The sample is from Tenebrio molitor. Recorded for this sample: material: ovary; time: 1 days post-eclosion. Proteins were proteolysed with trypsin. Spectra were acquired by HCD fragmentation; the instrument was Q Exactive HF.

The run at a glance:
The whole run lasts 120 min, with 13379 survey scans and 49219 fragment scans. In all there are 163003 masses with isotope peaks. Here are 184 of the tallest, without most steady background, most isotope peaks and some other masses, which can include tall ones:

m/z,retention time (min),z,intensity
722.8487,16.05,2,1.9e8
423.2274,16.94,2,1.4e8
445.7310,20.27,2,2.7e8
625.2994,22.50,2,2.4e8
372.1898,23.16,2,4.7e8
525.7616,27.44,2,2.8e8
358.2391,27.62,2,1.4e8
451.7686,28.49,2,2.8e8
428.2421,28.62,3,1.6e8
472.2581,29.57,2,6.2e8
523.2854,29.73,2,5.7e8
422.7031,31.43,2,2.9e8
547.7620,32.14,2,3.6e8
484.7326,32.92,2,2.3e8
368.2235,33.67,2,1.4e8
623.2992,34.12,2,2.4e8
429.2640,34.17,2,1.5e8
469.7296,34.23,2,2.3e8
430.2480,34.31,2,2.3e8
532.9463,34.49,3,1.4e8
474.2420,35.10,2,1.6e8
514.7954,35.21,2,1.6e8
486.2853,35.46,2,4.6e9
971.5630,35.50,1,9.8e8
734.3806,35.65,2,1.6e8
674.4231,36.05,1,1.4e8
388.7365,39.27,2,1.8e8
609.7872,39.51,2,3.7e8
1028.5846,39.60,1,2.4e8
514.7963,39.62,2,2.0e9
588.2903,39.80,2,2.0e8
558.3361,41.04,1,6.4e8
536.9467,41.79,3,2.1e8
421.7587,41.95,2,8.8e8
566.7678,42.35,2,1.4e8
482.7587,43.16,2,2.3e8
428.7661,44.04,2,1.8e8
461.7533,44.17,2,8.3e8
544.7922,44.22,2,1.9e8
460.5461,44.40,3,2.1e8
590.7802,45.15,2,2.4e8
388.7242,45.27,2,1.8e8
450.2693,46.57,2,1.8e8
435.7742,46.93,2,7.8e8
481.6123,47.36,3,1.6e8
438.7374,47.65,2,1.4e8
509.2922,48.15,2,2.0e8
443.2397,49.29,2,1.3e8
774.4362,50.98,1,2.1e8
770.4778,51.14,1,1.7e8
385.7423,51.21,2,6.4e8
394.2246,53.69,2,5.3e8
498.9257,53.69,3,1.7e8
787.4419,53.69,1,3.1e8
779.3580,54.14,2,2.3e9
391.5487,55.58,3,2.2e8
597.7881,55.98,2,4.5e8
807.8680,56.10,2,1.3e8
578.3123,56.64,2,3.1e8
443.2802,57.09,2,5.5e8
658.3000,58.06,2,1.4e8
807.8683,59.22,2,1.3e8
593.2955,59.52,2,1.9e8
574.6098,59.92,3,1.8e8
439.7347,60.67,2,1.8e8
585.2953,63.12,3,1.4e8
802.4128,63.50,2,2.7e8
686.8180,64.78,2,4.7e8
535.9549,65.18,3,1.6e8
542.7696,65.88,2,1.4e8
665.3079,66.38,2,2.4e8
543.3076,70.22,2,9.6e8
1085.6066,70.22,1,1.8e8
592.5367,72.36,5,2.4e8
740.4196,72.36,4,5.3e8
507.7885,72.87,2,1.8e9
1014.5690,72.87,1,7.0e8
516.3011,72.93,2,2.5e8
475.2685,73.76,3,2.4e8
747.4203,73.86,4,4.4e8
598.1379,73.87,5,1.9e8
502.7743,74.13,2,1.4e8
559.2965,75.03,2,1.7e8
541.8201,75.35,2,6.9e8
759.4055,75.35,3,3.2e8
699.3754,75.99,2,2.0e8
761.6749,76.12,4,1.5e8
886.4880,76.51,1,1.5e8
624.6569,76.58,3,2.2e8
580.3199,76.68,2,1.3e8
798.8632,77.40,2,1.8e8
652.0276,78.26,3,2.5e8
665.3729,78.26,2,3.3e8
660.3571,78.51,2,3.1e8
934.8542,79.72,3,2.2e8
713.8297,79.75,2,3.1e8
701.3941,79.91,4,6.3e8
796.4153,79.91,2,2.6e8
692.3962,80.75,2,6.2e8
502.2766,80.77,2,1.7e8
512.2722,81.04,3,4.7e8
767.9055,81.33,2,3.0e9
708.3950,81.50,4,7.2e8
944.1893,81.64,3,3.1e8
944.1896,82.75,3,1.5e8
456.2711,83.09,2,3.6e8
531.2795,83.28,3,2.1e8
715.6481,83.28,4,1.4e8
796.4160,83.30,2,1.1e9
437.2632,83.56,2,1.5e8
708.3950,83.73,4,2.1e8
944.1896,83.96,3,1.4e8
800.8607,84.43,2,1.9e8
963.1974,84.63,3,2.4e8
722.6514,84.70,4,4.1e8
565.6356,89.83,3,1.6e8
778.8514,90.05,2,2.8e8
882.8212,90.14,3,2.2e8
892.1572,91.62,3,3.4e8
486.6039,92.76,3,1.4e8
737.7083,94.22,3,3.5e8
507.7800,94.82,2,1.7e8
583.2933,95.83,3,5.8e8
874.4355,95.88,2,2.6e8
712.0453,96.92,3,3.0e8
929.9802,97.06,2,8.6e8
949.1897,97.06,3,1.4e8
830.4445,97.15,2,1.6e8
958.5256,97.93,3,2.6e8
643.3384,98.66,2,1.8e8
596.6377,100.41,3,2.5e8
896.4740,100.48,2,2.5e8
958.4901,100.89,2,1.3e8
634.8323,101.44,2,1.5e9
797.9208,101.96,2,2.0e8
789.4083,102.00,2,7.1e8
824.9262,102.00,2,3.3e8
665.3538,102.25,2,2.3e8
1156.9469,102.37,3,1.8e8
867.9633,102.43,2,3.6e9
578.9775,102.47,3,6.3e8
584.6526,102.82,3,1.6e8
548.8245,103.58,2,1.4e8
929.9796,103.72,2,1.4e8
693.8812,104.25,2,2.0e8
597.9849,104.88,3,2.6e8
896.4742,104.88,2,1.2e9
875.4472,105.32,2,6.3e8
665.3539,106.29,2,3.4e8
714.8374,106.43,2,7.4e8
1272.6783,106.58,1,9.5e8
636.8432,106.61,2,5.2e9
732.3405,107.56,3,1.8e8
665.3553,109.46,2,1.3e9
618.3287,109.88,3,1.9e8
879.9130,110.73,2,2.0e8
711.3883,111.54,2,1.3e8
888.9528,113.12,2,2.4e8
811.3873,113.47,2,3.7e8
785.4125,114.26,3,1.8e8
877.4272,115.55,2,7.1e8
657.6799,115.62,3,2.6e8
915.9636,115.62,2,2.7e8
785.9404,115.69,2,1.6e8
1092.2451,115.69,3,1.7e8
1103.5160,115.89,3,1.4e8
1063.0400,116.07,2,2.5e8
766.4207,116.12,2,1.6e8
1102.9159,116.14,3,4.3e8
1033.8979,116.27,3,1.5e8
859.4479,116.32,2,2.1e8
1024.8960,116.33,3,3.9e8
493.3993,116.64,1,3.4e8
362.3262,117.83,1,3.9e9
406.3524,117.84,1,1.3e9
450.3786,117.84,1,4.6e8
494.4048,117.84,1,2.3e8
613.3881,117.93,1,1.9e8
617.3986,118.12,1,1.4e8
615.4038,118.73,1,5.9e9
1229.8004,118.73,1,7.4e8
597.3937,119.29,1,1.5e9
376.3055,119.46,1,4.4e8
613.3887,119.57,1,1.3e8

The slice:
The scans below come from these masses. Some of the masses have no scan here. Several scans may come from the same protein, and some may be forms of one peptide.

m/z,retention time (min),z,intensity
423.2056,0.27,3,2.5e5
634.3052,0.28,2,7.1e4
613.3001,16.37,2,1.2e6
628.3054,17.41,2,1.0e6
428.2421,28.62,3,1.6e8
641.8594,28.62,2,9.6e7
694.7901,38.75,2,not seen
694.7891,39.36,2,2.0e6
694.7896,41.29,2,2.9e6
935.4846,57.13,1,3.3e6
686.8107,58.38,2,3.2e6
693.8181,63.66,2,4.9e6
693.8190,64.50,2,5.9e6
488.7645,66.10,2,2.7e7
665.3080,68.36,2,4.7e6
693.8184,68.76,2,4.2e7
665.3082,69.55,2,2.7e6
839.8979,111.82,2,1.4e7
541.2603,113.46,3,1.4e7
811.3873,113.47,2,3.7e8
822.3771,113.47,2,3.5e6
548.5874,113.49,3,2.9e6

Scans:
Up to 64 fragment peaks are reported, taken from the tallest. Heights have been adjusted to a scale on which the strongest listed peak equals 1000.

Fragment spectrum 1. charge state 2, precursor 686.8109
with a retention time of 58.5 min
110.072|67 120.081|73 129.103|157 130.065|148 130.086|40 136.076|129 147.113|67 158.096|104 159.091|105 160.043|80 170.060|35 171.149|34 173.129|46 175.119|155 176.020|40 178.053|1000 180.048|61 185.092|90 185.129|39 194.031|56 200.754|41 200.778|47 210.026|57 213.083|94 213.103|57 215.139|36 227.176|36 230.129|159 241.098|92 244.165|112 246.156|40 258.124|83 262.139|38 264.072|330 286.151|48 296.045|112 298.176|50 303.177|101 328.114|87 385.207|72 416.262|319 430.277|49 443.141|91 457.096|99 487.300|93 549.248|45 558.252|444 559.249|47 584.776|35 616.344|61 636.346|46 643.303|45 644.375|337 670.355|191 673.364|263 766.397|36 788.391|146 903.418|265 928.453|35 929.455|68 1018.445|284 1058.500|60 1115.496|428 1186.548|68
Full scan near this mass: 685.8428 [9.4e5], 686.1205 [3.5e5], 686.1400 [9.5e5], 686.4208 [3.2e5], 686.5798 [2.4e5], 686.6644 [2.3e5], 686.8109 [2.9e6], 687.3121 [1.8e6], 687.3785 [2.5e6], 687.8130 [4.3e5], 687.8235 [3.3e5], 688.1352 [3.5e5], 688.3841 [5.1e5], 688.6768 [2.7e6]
Candidate: unknown

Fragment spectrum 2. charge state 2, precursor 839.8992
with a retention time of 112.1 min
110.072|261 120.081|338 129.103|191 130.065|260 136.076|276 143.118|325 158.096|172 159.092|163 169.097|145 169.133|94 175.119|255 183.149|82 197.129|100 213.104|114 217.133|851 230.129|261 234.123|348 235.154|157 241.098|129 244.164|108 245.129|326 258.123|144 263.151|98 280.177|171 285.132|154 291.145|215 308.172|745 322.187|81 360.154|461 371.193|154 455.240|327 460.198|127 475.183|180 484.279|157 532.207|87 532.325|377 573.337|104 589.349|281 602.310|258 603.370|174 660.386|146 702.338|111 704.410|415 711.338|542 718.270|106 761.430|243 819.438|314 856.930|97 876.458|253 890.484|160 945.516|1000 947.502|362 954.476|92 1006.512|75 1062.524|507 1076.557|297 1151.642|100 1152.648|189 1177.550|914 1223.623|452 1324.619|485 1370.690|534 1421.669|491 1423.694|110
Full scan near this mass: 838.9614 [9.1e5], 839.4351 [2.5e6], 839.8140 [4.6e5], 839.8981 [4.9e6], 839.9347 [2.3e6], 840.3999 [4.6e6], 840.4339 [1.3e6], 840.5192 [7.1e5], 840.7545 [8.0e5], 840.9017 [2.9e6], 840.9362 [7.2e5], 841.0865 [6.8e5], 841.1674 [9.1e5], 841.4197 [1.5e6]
Candidate: WAPFDDAD(+57.02)TAPLFR (about even); or WAPFDD(+57.02)ADTAPLFR (less likely)
The site of the modification is ambiguous.
Source protein: D1 protein (AD1, Q27019), if the peptide is right
Assignments for the leading candidate: 120.08 immonium F, 159.09 immonium W, 175.12 y1, 230.13 a2, 258.12 b2, 322.19 y2, 360.15 int PFD, 475.18 int PFDD, 532.33 y4, 702.34 y12-H2O 2+, 704.41 y6, 711.34 y12 2+, 718.27 int PFDDAD(+57.02), 876.46 y7, 947.50 y8, 1062.52 y9, 1177.55 y10, 1324.62 y11, 1421.67 y12

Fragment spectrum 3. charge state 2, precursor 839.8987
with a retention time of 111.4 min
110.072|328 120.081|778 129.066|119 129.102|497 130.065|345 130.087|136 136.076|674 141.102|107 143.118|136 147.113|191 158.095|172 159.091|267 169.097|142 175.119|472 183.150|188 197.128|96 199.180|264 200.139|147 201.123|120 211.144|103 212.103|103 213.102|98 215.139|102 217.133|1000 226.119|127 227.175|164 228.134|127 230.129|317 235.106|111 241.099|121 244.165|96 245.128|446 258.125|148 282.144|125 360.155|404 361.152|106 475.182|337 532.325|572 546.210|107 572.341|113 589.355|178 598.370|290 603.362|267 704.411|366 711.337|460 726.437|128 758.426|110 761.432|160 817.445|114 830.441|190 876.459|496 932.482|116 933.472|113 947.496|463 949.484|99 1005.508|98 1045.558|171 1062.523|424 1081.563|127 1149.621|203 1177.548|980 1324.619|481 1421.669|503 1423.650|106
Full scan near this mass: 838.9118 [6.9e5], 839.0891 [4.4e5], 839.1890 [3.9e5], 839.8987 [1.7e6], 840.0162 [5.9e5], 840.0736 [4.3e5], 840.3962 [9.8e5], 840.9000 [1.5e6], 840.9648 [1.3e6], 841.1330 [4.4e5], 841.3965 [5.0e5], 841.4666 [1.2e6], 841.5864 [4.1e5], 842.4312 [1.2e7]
Candidate: WAPFDDAD(+57.02)TAPLFR (more likely than not)
Source protein: D1 protein (AD1, Q27019), if the peptide is right
Assignments: 120.08 immonium F, 141.10 int AP-CO, 158.10 y1-NH3, 159.09 immonium W, 169.10 int AP, 175.12 y1, 183.15 int PL-CO, 211.14 int PL, 217.13 int PF-CO, 230.13 a2, 245.13 int PF, 258.13 b2, 360.16 int PFD, 475.18 int PFDD, 532.33 y4, 603.36 y5, 704.41 y6, 711.34 y12 2+, 876.46 y7, 947.50 y8, 1062.52 y9, 1177.55 y10, 1324.62 y11, 1421.67 y12

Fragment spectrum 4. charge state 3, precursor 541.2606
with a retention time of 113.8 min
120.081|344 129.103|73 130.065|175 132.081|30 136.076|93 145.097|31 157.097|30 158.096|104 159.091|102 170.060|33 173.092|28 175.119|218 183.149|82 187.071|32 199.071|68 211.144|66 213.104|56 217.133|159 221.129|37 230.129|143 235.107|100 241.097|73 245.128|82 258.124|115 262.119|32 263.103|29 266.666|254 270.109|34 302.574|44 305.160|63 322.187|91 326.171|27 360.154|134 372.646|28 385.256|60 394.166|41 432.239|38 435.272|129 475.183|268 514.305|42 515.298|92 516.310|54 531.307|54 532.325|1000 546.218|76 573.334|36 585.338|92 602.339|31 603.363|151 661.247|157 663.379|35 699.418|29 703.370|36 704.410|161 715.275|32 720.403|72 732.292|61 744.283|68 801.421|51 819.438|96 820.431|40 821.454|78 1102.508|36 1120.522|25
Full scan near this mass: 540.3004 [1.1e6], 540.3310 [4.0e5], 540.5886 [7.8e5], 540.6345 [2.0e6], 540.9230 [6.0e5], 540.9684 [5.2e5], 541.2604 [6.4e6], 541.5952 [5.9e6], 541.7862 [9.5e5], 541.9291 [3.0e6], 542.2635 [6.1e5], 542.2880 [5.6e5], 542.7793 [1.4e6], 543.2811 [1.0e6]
Candidate: WAPFDDADTAPLFR (almost certain)
Source protein: D1 protein (AD1, Q27019)
Assignments: 120.08 immonium F, 145.10 int TA-CO, 159.09 immonium W, 173.09 int TA, 175.12 y1, 183.15 int PL-CO, 187.07 int DA, 211.14 int PL, 217.13 int PF-CO, 230.13 a2, 235.11 int FD-CO, 245.13 int PF, 258.12 b2, 263.10 int FD, 266.67 y4 2+, 305.16 y2-NH3, 322.19 y2, 360.15 int PFD, 435.27 y3, 475.18 int PFDD, 515.30 y4-NH3, 532.33 y4, 546.22 int PFDDA, 603.36 y5, 661.25 int PFDDAD, 704.41 y6, 732.29 b6, 801.42 y7-H2O, 819.44 y7, 1102.51 y10-H2O, 1120.52 y10

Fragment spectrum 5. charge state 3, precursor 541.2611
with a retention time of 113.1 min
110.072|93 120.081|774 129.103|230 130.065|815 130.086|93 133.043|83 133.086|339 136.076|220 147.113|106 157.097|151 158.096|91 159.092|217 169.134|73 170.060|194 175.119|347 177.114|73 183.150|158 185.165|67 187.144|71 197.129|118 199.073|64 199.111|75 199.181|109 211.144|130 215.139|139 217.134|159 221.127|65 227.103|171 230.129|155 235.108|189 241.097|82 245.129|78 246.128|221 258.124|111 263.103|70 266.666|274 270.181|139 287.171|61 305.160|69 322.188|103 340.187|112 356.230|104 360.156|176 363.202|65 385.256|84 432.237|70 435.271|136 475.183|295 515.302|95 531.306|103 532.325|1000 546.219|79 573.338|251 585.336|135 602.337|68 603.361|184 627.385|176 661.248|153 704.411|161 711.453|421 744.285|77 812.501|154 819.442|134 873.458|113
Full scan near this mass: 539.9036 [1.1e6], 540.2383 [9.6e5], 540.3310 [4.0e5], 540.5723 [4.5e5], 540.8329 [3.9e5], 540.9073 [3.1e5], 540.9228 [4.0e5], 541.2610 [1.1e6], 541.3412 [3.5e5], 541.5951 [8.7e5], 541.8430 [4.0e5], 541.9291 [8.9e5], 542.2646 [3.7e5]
The same precursor as scan 4. Recurring here: scan 4's y1, y2, y3, y4, y4 2+, y5, y6 and y7.
Candidate: WAPFDDADTAPLFR (almost certain)
Source protein: D1 protein (AD1, Q27019)
Assignments: 120.08 immonium F, 159.09 immonium W, 175.12 y1, 230.13 a2, 258.12 b2, 266.67 y4 2+, 305.16 y2-NH3, 322.19 y2, 360.16 int PFD, 435.27 y3, 475.18 int PFDD, 515.30 y4-NH3, 532.33 y4, 546.22 int PFDDA, 603.36 y5, 661.25 int PFDDAD, 704.41 y6, 819.44 y7

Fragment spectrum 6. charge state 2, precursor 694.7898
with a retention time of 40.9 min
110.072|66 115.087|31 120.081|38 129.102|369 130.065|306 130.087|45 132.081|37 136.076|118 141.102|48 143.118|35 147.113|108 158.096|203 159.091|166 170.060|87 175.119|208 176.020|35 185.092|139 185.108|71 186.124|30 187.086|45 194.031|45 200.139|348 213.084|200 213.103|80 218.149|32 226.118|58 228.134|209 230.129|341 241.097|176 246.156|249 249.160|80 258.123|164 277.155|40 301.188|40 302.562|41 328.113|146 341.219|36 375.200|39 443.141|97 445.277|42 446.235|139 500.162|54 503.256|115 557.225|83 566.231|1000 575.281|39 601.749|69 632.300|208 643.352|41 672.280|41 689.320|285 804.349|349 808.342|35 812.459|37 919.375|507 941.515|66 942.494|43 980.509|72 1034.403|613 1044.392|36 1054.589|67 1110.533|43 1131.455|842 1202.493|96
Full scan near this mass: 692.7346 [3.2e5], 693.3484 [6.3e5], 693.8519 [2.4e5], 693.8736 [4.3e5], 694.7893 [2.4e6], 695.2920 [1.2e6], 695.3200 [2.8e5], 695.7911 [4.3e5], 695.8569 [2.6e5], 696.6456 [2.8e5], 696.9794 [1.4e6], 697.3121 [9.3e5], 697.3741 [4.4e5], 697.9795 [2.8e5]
Candidate: WAPDDDGE(+57.02)AEAR (about even); or WAPDDD(+57.02)GEAEAR (less likely)
The site of the modification is ambiguous.
Source protein: D1 protein (AD1, Q27019), if the peptide is right
Assignments for the leading candidate: 159.09 immonium W, 175.12 y1, 230.13 a2, 246.16 y2, 258.12 b2, 328.11 int PDD, 375.20 y3, 443.14 int PDDD, 446.24 y4, 500.16 int PDDDG, 557.23 y10-H2O 2+, 566.23 y10 2+, 601.75 y11 2+, 632.30 y5, 689.32 y6, 804.35 y7, 919.38 y8, 1034.40 y9, 1131.46 y10, 1202.49 y11

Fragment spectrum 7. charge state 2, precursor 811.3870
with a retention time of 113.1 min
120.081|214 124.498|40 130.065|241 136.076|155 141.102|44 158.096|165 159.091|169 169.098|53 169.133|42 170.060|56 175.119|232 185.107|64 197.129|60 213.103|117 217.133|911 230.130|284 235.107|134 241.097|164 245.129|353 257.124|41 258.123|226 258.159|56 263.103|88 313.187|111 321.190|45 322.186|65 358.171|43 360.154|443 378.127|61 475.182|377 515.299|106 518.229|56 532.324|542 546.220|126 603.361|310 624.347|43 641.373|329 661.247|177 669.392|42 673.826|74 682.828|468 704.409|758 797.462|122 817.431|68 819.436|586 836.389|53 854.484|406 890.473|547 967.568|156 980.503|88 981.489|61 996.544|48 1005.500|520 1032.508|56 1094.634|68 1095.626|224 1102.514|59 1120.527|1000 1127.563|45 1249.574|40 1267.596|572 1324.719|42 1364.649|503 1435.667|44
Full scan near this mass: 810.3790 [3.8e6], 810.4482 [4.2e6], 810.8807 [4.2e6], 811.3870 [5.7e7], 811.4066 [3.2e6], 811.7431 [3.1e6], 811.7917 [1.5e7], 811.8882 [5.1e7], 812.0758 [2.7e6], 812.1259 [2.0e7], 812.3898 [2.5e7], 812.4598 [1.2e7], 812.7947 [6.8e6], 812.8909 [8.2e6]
Same neutral mass as scan 4, in a different charge state. Recurring here: that scan's b2, y1, y2, y4, y5, y6, y7 and y10.
Candidate: WAPFDDADTAPLFR (almost certain)
Source protein: D1 protein (AD1, Q27019)
Assignments: 120.08 immonium F, 141.10 int AP-CO, 159.09 immonium W, 169.10 int AP, 175.12 y1, 217.13 int PF-CO, 230.13 a2, 235.11 int FD-CO, 245.13 int PF, 258.12 b2, 263.10 int FD, 322.19 y2, 360.15 int PFD, 378.13 int FDD, 475.18 int PFDD, 515.30 y4-NH3, 532.32 y4, 546.22 int PFDDA, 603.36 y5, 661.25 int PFDDAD, 673.83 y12-H2O 2+, 682.83 y12 2+, 704.41 y6, 819.44 y7, 890.47 y8, 1005.50 y9, 1102.51 y10-H2O, 1120.53 y10, 1249.57 y11-H2O, 1267.60 y11, 1364.65 y12

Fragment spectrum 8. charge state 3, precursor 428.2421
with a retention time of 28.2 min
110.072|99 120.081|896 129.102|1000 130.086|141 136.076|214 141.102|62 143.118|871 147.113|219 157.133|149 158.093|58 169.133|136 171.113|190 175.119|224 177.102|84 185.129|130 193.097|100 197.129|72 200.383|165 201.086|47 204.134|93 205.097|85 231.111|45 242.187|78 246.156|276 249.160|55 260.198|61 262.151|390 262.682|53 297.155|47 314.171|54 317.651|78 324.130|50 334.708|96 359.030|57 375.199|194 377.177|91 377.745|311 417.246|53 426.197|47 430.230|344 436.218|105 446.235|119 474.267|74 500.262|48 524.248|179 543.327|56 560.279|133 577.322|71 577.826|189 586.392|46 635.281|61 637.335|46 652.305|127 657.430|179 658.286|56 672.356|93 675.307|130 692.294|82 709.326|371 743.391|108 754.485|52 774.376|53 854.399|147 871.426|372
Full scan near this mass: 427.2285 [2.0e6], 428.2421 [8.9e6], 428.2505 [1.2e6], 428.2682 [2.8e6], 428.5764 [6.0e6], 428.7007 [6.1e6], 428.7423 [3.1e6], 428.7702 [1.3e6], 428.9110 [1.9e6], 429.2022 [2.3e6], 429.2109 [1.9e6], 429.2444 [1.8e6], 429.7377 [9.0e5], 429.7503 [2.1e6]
Candidate: GIIKPVDNAEAR (almost certain)
Source protein: D1 protein (AD1, Q27019)
Assignments: 143.12 a2, 158.09 y1-NH3, 171.11 b2, 175.12 y1, 246.16 y2, 375.20 y3, 426.20 int PVDN, 436.22 y8 2+, 446.24 y4, 500.26 y9 2+, 560.28 y5, 675.31 y6, 774.38 y7, 854.40 y8-NH3, 871.43 y8

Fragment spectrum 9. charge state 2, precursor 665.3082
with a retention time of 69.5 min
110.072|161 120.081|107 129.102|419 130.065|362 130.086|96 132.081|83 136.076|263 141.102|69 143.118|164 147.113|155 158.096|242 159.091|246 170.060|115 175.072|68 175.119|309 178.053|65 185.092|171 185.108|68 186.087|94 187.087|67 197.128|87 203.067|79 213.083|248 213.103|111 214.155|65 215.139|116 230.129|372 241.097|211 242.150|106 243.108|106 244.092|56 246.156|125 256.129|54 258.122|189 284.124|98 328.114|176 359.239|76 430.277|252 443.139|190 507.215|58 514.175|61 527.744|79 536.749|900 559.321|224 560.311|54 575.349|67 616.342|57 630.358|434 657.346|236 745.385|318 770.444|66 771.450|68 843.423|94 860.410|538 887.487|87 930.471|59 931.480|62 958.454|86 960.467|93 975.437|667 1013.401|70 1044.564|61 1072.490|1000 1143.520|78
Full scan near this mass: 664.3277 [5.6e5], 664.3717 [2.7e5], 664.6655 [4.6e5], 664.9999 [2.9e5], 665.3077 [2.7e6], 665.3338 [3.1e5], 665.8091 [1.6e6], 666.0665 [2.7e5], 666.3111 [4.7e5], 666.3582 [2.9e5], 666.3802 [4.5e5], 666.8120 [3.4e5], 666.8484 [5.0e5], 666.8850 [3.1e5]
Candidate: WAPDDDAEALAR (about even); or WAPDDDAEAIAR (about even)
I/L variants: identical fragment masses.
Source protein: D1 protein (AD1, Q27019)
Assignments for the leading candidate: 159.09 immonium W, 175.12 y1, 230.13 a2, 246.16 y2, 258.12 b2, 284.12 int APD, 328.11 int PDD, 359.24 y3, 430.28 y4, 443.14 int PDDD, 514.18 int PDDDA, 527.74 y10-H2O 2+, 536.75 y10 2+, 559.32 y5, 630.36 y6, 745.39 y7, 860.41 y8, 975.44 y9, 1072.49 y10, 1143.52 y11

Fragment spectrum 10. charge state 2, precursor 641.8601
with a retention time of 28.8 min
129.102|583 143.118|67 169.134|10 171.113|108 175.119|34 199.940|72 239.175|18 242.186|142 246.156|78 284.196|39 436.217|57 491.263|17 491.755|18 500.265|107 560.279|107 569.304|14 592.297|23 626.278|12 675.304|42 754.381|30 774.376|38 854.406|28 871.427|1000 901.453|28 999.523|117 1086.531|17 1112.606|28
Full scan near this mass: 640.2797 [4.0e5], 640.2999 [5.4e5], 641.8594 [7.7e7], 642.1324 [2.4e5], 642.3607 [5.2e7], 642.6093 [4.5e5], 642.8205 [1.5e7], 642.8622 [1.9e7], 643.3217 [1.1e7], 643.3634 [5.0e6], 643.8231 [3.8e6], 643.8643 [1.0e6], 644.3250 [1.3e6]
The same neutral mass as scan 8, at another charge. Shared peaks include scan 8's y1, y2, y5, y6, y7, y8, y8 2+ and y9 2+.
Candidate: GIIKPVDNAEAR (almost certain)
Source protein: D1 protein (AD1, Q27019)
Assignments: 143.12 a2, 171.11 b2, 175.12 y1, 242.19 int IK, 246.16 y2, 284.20 b3, 436.22 y8 2+, 491.26 y9-H2O 2+, 491.76 y9-NH3 2+, 500.27 y9 2+, 560.28 y5, 626.28 int PVDNAE, 675.30 y6, 774.38 y7, 854.41 y8-NH3, 871.43 y8, 999.52 y9, 1112.61 y10

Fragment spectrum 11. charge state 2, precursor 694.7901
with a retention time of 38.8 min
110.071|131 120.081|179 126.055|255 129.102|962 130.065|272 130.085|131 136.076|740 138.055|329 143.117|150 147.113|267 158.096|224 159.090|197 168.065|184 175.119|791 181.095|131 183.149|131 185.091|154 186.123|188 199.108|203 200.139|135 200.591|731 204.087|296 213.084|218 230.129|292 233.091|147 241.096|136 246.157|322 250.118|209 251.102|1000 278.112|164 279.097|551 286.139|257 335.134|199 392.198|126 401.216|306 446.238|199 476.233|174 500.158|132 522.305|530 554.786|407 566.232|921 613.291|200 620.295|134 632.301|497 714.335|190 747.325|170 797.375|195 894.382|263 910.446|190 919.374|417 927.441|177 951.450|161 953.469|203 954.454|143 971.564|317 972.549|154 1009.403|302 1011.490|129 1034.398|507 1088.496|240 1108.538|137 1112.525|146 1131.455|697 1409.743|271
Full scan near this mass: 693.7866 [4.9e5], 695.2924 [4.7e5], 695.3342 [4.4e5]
Candidate: WAPDD(+57.02)DGEAEAR (more likely than not)
Source protein: D1 protein (AD1, Q27019), if the peptide is right
Assignments: 159.09 immonium W, 175.12 y1, 230.13 a2, 246.16 y2, 446.24 y4, 566.23 y10 2+, 632.30 y6, 747.33 y7, 919.37 y8, 1034.40 y9, 1131.46 y10

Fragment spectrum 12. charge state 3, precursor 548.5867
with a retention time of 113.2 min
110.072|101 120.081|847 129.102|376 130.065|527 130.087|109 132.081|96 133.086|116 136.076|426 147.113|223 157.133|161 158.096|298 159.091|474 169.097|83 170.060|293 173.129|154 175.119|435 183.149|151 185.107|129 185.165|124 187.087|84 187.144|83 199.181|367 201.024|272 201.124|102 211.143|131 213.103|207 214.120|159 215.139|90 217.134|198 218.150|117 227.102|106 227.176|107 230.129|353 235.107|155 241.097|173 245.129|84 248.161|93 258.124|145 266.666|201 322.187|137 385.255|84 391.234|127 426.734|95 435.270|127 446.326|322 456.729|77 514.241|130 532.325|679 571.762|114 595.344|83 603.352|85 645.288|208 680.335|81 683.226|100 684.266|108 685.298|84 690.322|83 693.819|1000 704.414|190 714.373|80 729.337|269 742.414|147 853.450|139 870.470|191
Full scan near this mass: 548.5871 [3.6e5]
Against scan 5, the neutral mass is about 21.98 Da heavier. Recurring here: scan 5's b2, y1, y2, y3, y4, y4 2+, y5 and y6.
Candidate: WAPFDDADTAPLFR + a sodium ion in place of a proton (+21.982 Da) (site open) (highly likely)
Source protein: D1 protein (AD1, Q27019)
Assignments: 120.08 immonium F, 159.09 immonium W, 169.10 int AP, 175.12 y1, 183.15 int PL-CO, 211.14 int PL, 217.13 int PF-CO, 230.13 a2, 245.13 int PF, 258.12 b2, 266.67 y4 2+, 322.19 y2, 435.27 y3, 456.73 y8 2+, 514.24 y9 2+, 532.33 y4, 571.76 y10 2+, 603.35 y5, 645.29 y11 2+, 683.23 int PFDDAD(+21.98), 685.30 y12-NH3 2+, 693.82 y12 2+, 704.41 y6, 729.34 y13 2+

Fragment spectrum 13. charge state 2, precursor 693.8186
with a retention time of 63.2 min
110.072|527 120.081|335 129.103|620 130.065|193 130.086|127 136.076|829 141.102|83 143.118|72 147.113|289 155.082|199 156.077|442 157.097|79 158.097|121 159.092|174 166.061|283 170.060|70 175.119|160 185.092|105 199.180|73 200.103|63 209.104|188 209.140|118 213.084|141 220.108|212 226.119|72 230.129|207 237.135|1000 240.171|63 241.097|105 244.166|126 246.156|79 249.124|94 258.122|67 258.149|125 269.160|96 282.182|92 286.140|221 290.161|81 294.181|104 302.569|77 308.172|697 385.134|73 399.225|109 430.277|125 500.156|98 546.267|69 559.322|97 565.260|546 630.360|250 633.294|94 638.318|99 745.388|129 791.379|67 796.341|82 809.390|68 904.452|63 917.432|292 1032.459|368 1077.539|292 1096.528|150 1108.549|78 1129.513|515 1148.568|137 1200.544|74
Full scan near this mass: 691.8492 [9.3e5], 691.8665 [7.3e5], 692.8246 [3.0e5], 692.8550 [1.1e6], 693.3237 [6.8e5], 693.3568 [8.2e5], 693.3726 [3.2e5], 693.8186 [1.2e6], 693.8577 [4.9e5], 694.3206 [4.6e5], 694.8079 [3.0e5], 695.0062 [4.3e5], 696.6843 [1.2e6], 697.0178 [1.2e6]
Candidate: WAPDD(+57.02)DAEAIAR (about even); or WAPDD(+57.02)DAEALAR (less likely)
I/L variants: identical fragment masses.
Source protein: D1 protein (AD1, Q27019), if the peptide is right
Assignments for the leading candidate: 159.09 immonium W, 175.12 y1, 230.13 a2, 246.16 y2, 258.12 b2, 385.13 int PDD(+57.02), 430.28 y4, 559.32 y5, 565.26 y10 2+, 630.36 y6, 745.39 y7, 917.43 y8, 1032.46 y9, 1129.51 y10, 1200.54 y11

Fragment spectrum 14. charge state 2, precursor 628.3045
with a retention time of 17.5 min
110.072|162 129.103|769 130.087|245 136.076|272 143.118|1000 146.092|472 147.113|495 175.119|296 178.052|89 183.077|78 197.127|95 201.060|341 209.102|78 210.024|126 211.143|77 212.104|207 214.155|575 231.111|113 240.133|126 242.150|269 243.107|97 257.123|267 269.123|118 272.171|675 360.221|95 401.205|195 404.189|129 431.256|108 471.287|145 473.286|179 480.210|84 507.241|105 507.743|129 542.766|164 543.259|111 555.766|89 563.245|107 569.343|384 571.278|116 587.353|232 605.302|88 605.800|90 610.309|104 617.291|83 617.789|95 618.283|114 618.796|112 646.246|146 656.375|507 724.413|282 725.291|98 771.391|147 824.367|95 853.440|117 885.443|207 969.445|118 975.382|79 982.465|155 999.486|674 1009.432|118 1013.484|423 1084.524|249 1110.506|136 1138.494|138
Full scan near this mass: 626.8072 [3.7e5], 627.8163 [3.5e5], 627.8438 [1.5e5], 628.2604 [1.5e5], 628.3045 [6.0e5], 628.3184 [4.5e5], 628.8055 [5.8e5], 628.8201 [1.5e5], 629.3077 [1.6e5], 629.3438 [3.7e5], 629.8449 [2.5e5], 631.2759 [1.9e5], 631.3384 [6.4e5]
Candidate: (+57.02)-AQNNDSPTVPR (more likely than not)
Source protein: a variant or close relative of D1 protein (AD1, Q27019), if the peptide is right
Assignments: 175.12 y1, 257.12 b2, 272.17 y2, 555.77 y10-NH3 2+, 569.34 y5, 656.38 y6, 771.39 y7, 885.44 y8, 982.47 y9-NH3, 999.49 y9, 1110.51 y10-NH3

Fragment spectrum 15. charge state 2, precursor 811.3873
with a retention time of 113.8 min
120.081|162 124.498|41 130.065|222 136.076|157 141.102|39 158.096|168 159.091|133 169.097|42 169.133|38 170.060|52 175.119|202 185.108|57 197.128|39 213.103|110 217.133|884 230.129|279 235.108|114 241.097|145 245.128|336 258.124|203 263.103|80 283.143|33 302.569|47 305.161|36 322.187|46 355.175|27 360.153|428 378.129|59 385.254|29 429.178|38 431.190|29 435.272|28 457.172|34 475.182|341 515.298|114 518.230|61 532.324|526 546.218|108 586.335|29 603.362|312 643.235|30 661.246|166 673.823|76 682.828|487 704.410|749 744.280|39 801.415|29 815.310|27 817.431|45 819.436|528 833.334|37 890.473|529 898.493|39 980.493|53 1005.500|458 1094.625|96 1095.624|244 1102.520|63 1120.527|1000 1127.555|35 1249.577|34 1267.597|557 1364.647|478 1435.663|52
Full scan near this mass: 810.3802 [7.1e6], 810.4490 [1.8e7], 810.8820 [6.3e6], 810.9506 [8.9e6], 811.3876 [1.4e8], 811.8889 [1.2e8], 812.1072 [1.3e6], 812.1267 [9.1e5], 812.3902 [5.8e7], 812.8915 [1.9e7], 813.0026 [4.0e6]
Same neutral mass as scan 4, at another charge and at about the same time. The peaks in common include scan 4's y1, y2, y3, y4, y5, y6, y7 and y10.
Candidate: WAPFDDADTAPLFR (almost certain)
Source protein: D1 protein (AD1, Q27019)
Assignments: 120.08 immonium F, 141.10 int AP-CO, 159.09 immonium W, 169.10 int AP, 175.12 y1, 217.13 int PF-CO, 230.13 a2, 235.11 int FD-CO, 245.13 int PF, 258.12 b2, 263.10 int FD, 305.16 y2-NH3, 322.19 y2, 355.18 b3, 360.15 int PFD, 378.13 int FDD, 431.19 int APFD, 435.27 y3, 475.18 int PFDD, 515.30 y4-NH3, 532.32 y4, 546.22 int PFDDA, 586.34 y5-NH3, 603.36 y5, 661.25 int PFDDAD, 673.82 y12-H2O 2+, 682.83 y12 2+, 704.41 y6, 819.44 y7, 890.47 y8, 1005.50 y9, 1102.52 y10-H2O, 1120.53 y10, 1249.58 y11-H2O, 1267.60 y11, 1364.65 y12

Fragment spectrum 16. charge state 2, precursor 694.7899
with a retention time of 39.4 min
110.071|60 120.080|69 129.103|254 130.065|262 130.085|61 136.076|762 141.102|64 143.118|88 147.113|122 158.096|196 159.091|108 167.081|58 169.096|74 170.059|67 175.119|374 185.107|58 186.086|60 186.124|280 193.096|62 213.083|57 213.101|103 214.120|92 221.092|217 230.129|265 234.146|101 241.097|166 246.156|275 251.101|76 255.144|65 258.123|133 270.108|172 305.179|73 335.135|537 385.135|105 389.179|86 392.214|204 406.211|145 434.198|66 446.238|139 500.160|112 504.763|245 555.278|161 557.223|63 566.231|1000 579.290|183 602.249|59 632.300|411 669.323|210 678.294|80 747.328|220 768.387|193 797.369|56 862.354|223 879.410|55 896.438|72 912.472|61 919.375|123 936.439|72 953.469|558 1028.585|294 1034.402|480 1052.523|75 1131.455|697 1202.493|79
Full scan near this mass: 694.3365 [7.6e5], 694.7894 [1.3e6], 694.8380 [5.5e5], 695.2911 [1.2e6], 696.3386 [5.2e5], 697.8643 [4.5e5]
Candidate: WAPD(+57.02)DDGEAEAR (less likely); or WAPDD(+57.02)DGEAEAR (less likely)
The site of the modification is ambiguous.
Source protein: D1 protein (AD1, Q27019), if the peptide is right
Assignments for the leading candidate: 159.09 immonium W, 175.12 y1, 230.13 a2, 246.16 y2, 258.12 b2, 385.14 int PD(+57.02)D, 446.24 y4, 500.16 int PD(+57.02)DD, 557.22 y10-H2O 2+, 566.23 y10 2+, 632.30 y6, 747.33 y7, 862.35 y8, 1034.40 y9, 1131.46 y10, 1202.49 y11

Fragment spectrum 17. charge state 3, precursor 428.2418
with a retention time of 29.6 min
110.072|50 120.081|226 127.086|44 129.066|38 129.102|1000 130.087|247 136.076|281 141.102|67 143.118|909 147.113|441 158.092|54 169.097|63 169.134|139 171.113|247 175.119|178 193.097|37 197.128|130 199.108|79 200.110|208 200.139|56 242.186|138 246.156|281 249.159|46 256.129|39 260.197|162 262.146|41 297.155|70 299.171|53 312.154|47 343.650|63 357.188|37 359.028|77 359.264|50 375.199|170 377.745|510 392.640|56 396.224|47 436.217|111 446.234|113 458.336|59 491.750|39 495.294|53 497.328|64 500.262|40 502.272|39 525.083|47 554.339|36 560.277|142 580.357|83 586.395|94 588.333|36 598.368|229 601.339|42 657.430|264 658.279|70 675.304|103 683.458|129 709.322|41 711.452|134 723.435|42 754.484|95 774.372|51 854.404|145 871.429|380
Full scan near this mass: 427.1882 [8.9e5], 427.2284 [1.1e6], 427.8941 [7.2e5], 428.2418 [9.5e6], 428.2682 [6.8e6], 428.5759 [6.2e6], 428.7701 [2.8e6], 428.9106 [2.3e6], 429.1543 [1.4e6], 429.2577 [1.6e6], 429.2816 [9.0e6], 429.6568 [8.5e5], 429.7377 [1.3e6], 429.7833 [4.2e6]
Same precursor as scan 8. The peaks in common include scan 8's y3, y4, y5, y6, y7, y8, y8 2+ and y9 2+.
Candidate: GIIKPVDNAEAR (almost certain)
Source protein: D1 protein (AD1, Q27019)
Assignments: 143.12 a2, 158.09 y1-NH3, 171.11 b2, 175.12 y1, 246.16 y2, 312.15 int PVD, 357.19 y3-H2O, 375.20 y3, 436.22 y8 2+, 446.23 y4, 491.75 y9-NH3 2+, 500.26 y9 2+, 560.28 y5, 658.28 y6-NH3, 675.30 y6, 723.44 b7, 774.37 y7, 854.40 y8-NH3, 871.43 y8

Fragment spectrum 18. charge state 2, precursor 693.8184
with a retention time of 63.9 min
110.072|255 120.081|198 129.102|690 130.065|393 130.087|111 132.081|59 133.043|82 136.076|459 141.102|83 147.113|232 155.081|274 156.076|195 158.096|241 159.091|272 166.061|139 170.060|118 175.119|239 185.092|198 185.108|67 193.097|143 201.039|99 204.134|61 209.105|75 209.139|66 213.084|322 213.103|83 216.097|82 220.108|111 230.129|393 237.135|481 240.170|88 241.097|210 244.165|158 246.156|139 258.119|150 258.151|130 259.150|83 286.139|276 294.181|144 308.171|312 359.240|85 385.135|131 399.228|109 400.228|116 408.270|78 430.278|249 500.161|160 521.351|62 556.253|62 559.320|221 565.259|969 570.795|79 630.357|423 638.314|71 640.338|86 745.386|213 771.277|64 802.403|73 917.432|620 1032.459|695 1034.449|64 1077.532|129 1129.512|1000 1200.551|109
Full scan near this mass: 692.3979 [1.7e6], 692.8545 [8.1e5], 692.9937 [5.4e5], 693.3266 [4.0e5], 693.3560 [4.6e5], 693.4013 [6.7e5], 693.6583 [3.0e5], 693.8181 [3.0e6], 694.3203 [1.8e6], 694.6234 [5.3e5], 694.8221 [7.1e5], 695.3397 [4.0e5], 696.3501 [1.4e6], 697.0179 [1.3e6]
Candidate: WAPDD(+57.02)DAEAIAR (about even); or WAPDD(+57.02)DAEALAR (less likely); or WAPDDD(+57.02)AEALAR (less likely)
Source protein: D1 protein (AD1, Q27019), if the peptide is right
Assignments for the leading candidate: 159.09 immonium W, 175.12 y1, 230.13 a2, 246.16 y2, 359.24 y3, 385.14 int PDD(+57.02), 430.28 y4, 500.16 int PDD(+57.02)D, 556.25 y10-H2O 2+, 559.32 y5, 565.26 y10 2+, 630.36 y6, 745.39 y7, 917.43 y8, 1032.46 y9, 1129.51 y10, 1200.55 y11

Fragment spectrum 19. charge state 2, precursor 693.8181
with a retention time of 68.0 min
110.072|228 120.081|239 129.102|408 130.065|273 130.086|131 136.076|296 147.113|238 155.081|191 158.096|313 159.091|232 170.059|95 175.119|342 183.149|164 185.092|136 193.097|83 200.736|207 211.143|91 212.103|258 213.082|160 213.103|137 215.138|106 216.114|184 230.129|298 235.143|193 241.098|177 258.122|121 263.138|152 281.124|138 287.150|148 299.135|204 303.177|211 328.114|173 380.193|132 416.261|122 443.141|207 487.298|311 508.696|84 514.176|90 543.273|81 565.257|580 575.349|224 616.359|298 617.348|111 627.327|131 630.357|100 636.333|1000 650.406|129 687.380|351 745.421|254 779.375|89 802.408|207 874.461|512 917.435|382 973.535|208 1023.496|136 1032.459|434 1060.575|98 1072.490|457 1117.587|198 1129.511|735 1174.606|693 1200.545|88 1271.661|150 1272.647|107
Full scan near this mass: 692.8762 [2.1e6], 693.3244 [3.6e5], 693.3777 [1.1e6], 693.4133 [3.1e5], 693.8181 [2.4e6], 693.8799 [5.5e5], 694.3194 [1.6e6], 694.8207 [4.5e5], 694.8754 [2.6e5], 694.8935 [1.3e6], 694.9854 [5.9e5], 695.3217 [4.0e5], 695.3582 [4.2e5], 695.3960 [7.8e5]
Candidate: no reliable match

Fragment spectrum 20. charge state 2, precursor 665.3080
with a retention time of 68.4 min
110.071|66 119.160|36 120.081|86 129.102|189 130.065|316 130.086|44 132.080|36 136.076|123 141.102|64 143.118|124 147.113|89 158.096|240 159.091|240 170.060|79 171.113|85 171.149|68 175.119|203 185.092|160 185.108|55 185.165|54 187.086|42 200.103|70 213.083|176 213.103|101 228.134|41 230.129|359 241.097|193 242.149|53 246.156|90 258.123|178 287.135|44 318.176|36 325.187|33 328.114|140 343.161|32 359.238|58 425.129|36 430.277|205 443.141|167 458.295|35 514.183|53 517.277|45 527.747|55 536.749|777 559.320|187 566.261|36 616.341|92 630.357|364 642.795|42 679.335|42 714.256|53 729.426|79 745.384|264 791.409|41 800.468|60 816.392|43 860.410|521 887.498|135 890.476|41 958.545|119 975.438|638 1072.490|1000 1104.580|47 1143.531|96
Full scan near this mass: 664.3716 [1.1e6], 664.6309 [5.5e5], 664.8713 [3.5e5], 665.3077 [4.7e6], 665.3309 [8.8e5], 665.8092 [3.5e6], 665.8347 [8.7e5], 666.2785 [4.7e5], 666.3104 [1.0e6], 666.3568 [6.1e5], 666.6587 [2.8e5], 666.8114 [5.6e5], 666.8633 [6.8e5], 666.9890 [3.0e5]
Candidate: WAPDDDAEALAR (about even); or WAPDDDAEAIAR (about even)
I/L variants: identical fragment masses.
Source protein: D1 protein (AD1, Q27019)
Assignments for the leading candidate: 159.09 immonium W, 175.12 y1, 230.13 a2, 246.16 y2, 258.12 b2, 328.11 int PDD, 359.24 y3, 430.28 y4, 443.14 int PDDD, 527.75 y10-H2O 2+, 536.75 y10 2+, 559.32 y5, 630.36 y6, 745.38 y7, 860.41 y8, 975.44 y9, 1072.49 y10, 1143.53 y11

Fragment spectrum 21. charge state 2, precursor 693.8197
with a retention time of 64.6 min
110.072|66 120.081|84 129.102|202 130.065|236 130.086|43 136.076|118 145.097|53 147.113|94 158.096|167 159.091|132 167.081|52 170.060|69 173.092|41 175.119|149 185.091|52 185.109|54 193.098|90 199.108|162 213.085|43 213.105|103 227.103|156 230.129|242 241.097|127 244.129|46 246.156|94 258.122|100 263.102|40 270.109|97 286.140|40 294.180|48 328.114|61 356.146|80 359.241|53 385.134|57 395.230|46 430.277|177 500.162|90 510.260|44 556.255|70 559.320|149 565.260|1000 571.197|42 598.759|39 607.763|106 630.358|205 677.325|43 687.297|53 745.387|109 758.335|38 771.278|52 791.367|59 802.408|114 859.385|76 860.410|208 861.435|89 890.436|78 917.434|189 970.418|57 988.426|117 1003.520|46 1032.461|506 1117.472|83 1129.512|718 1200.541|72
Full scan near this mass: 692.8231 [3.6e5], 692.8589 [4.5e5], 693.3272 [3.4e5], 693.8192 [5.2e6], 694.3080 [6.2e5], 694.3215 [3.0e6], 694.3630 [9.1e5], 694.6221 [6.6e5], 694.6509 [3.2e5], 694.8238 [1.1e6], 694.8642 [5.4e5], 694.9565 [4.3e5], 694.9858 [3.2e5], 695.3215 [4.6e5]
Candidate: WAPD(+57.02)DDAEAIAR (less likely); or WAPDDD(+57.02)AEALAR (less likely); or WAPDD(+57.02)DAEALAR (less likely); or WAPD(+57.02)DDAEALAR (less likely)
Source protein: D1 protein (AD1, Q27019), if the peptide is right
Assignments for the leading candidate: 159.09 immonium W, 175.12 y1, 230.13 a2, 246.16 y2, 258.12 b2, 270.11 int PD(+57.02), 359.24 y3, 385.13 int PD(+57.02)D, 430.28 y4, 500.16 int PD(+57.02)DD, 556.26 y10-H2O 2+, 559.32 y5, 565.26 y10 2+, 571.20 int PD(+57.02)DDA, 630.36 y6, 745.39 y7, 860.41 y8, 1032.46 y9, 1129.51 y10, 1200.54 y11

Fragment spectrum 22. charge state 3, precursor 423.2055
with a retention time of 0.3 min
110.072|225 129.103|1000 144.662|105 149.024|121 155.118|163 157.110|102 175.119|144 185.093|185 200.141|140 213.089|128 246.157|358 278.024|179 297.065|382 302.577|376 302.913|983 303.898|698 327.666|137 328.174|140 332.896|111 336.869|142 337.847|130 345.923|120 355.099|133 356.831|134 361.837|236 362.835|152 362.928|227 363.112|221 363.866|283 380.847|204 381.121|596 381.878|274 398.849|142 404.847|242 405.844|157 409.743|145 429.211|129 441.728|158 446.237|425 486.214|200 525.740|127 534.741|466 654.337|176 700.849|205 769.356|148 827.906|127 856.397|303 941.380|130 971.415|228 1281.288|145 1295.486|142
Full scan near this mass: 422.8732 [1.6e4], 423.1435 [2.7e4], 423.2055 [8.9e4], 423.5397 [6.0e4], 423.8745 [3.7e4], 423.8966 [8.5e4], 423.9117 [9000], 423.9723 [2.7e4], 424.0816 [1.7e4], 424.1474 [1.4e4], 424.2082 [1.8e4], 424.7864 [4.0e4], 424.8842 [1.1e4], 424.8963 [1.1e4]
Candidate: KAPDSDAHAEAR (almost certain)
Source protein: D1 protein (AD1, Q27019)
Assignments: 110.07 immonium H, 157.11 y1-H2O, 175.12 y1, 200.14 b2, 246.16 y2, 327.67 y6 2+, 356.83 y10 3+, 429.21 y4-NH3, 446.24 y4, 486.21 y9 2+, 525.74 y10-H2O 2+, 534.74 y10 2+, 654.34 y6, 769.36 y7, 856.40 y8, 971.42 y9

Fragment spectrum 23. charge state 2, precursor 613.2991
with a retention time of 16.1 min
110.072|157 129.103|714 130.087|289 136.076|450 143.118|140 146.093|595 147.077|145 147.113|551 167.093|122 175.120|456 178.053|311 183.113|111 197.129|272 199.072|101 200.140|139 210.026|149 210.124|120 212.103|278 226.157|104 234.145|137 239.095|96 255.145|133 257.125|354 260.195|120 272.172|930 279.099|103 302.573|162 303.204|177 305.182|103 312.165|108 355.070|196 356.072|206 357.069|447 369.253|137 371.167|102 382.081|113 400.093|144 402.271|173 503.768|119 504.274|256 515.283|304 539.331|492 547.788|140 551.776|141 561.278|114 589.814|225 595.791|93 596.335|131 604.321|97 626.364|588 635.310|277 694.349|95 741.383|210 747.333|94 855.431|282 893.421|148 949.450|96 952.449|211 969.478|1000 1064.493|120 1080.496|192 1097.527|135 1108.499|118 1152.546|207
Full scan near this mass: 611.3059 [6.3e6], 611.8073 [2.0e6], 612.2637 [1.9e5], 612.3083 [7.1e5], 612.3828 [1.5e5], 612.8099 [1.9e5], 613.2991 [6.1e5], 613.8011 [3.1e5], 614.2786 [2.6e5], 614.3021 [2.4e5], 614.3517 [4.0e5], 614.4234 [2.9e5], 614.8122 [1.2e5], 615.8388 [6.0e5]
Candidate: (+57.02)-AQNNDSPAVPR (highly likely)
Source protein: a variant or close relative of D1 protein (AD1, Q27019)
Assignments: 175.12 y1, 255.15 y2-NH3, 257.13 b2, 272.17 y2, 371.17 b3, 539.33 y5, 626.36 y6, 741.38 y7, 855.43 y8, 952.45 y9-NH3, 969.48 y9, 1097.53 y10

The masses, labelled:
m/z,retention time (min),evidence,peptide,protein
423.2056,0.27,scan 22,KAPDSDAHAEAR,AD1
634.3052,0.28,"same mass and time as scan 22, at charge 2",KAPDSDAHAEAR,AD1
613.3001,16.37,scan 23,(+57.02)-AQNNDSPAVPR,a variant or close relative of AD1
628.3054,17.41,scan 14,(+57.02)-AQNNDSPTVPR (uncertain),"a variant or close relative of AD1, if the peptide is right"
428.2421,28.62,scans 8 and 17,GIIKPVDNAEAR,AD1
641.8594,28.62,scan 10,GIIKPVDNAEAR,AD1
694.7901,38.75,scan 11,WAPDD(+57.02)DGEAEAR (uncertain),"AD1, if the peptide is right"
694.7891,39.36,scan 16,WAPD(+57.02)DDGEAEAR (only a guess),"AD1, if the peptide is right"
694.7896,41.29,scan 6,WAPDDDGE(+57.02)AEAR (only a guess),"AD1, if the peptide is right"
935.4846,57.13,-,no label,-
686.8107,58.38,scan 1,no label,-
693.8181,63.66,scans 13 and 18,WAPDD(+57.02)DAEAIAR (uncertain),"AD1, if the peptide is right"
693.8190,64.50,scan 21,WAPD(+57.02)DDAEAIAR (only a guess),"AD1, if the peptide is right"
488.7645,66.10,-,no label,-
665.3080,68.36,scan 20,WAPDDDAEALAR (I or L uncertain),AD1
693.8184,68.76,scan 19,no label,-
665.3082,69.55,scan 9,WAPDDDAEALAR (I or L uncertain),AD1
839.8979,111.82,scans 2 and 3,WAPFDDAD(+57.02)TAPLFR (uncertain),"AD1, if the peptide is right"
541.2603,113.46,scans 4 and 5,WAPFDDADTAPLFR,AD1
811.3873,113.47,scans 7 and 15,WAPFDDADTAPLFR,AD1
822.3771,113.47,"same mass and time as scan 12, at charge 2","WAPFDDADTAPLFR and a sodium ion in place of a proton (+21.982 Da), position not fixed by the fragments",AD1
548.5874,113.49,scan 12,WAPFDDADTAPLFR with a sodium ion in place of a proton (+21.982 Da); the site is not settled,AD1

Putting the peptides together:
- Scans 4, 5, 7, 8, 9, 10, 12, 15, 17, 20, 22 and 23: 5 peptides of D1 protein (AD1, Q27019) or of its close relatives. Scans 2, 3, 6, 11, 13, 14, 16, 18 and 21 may belong here too.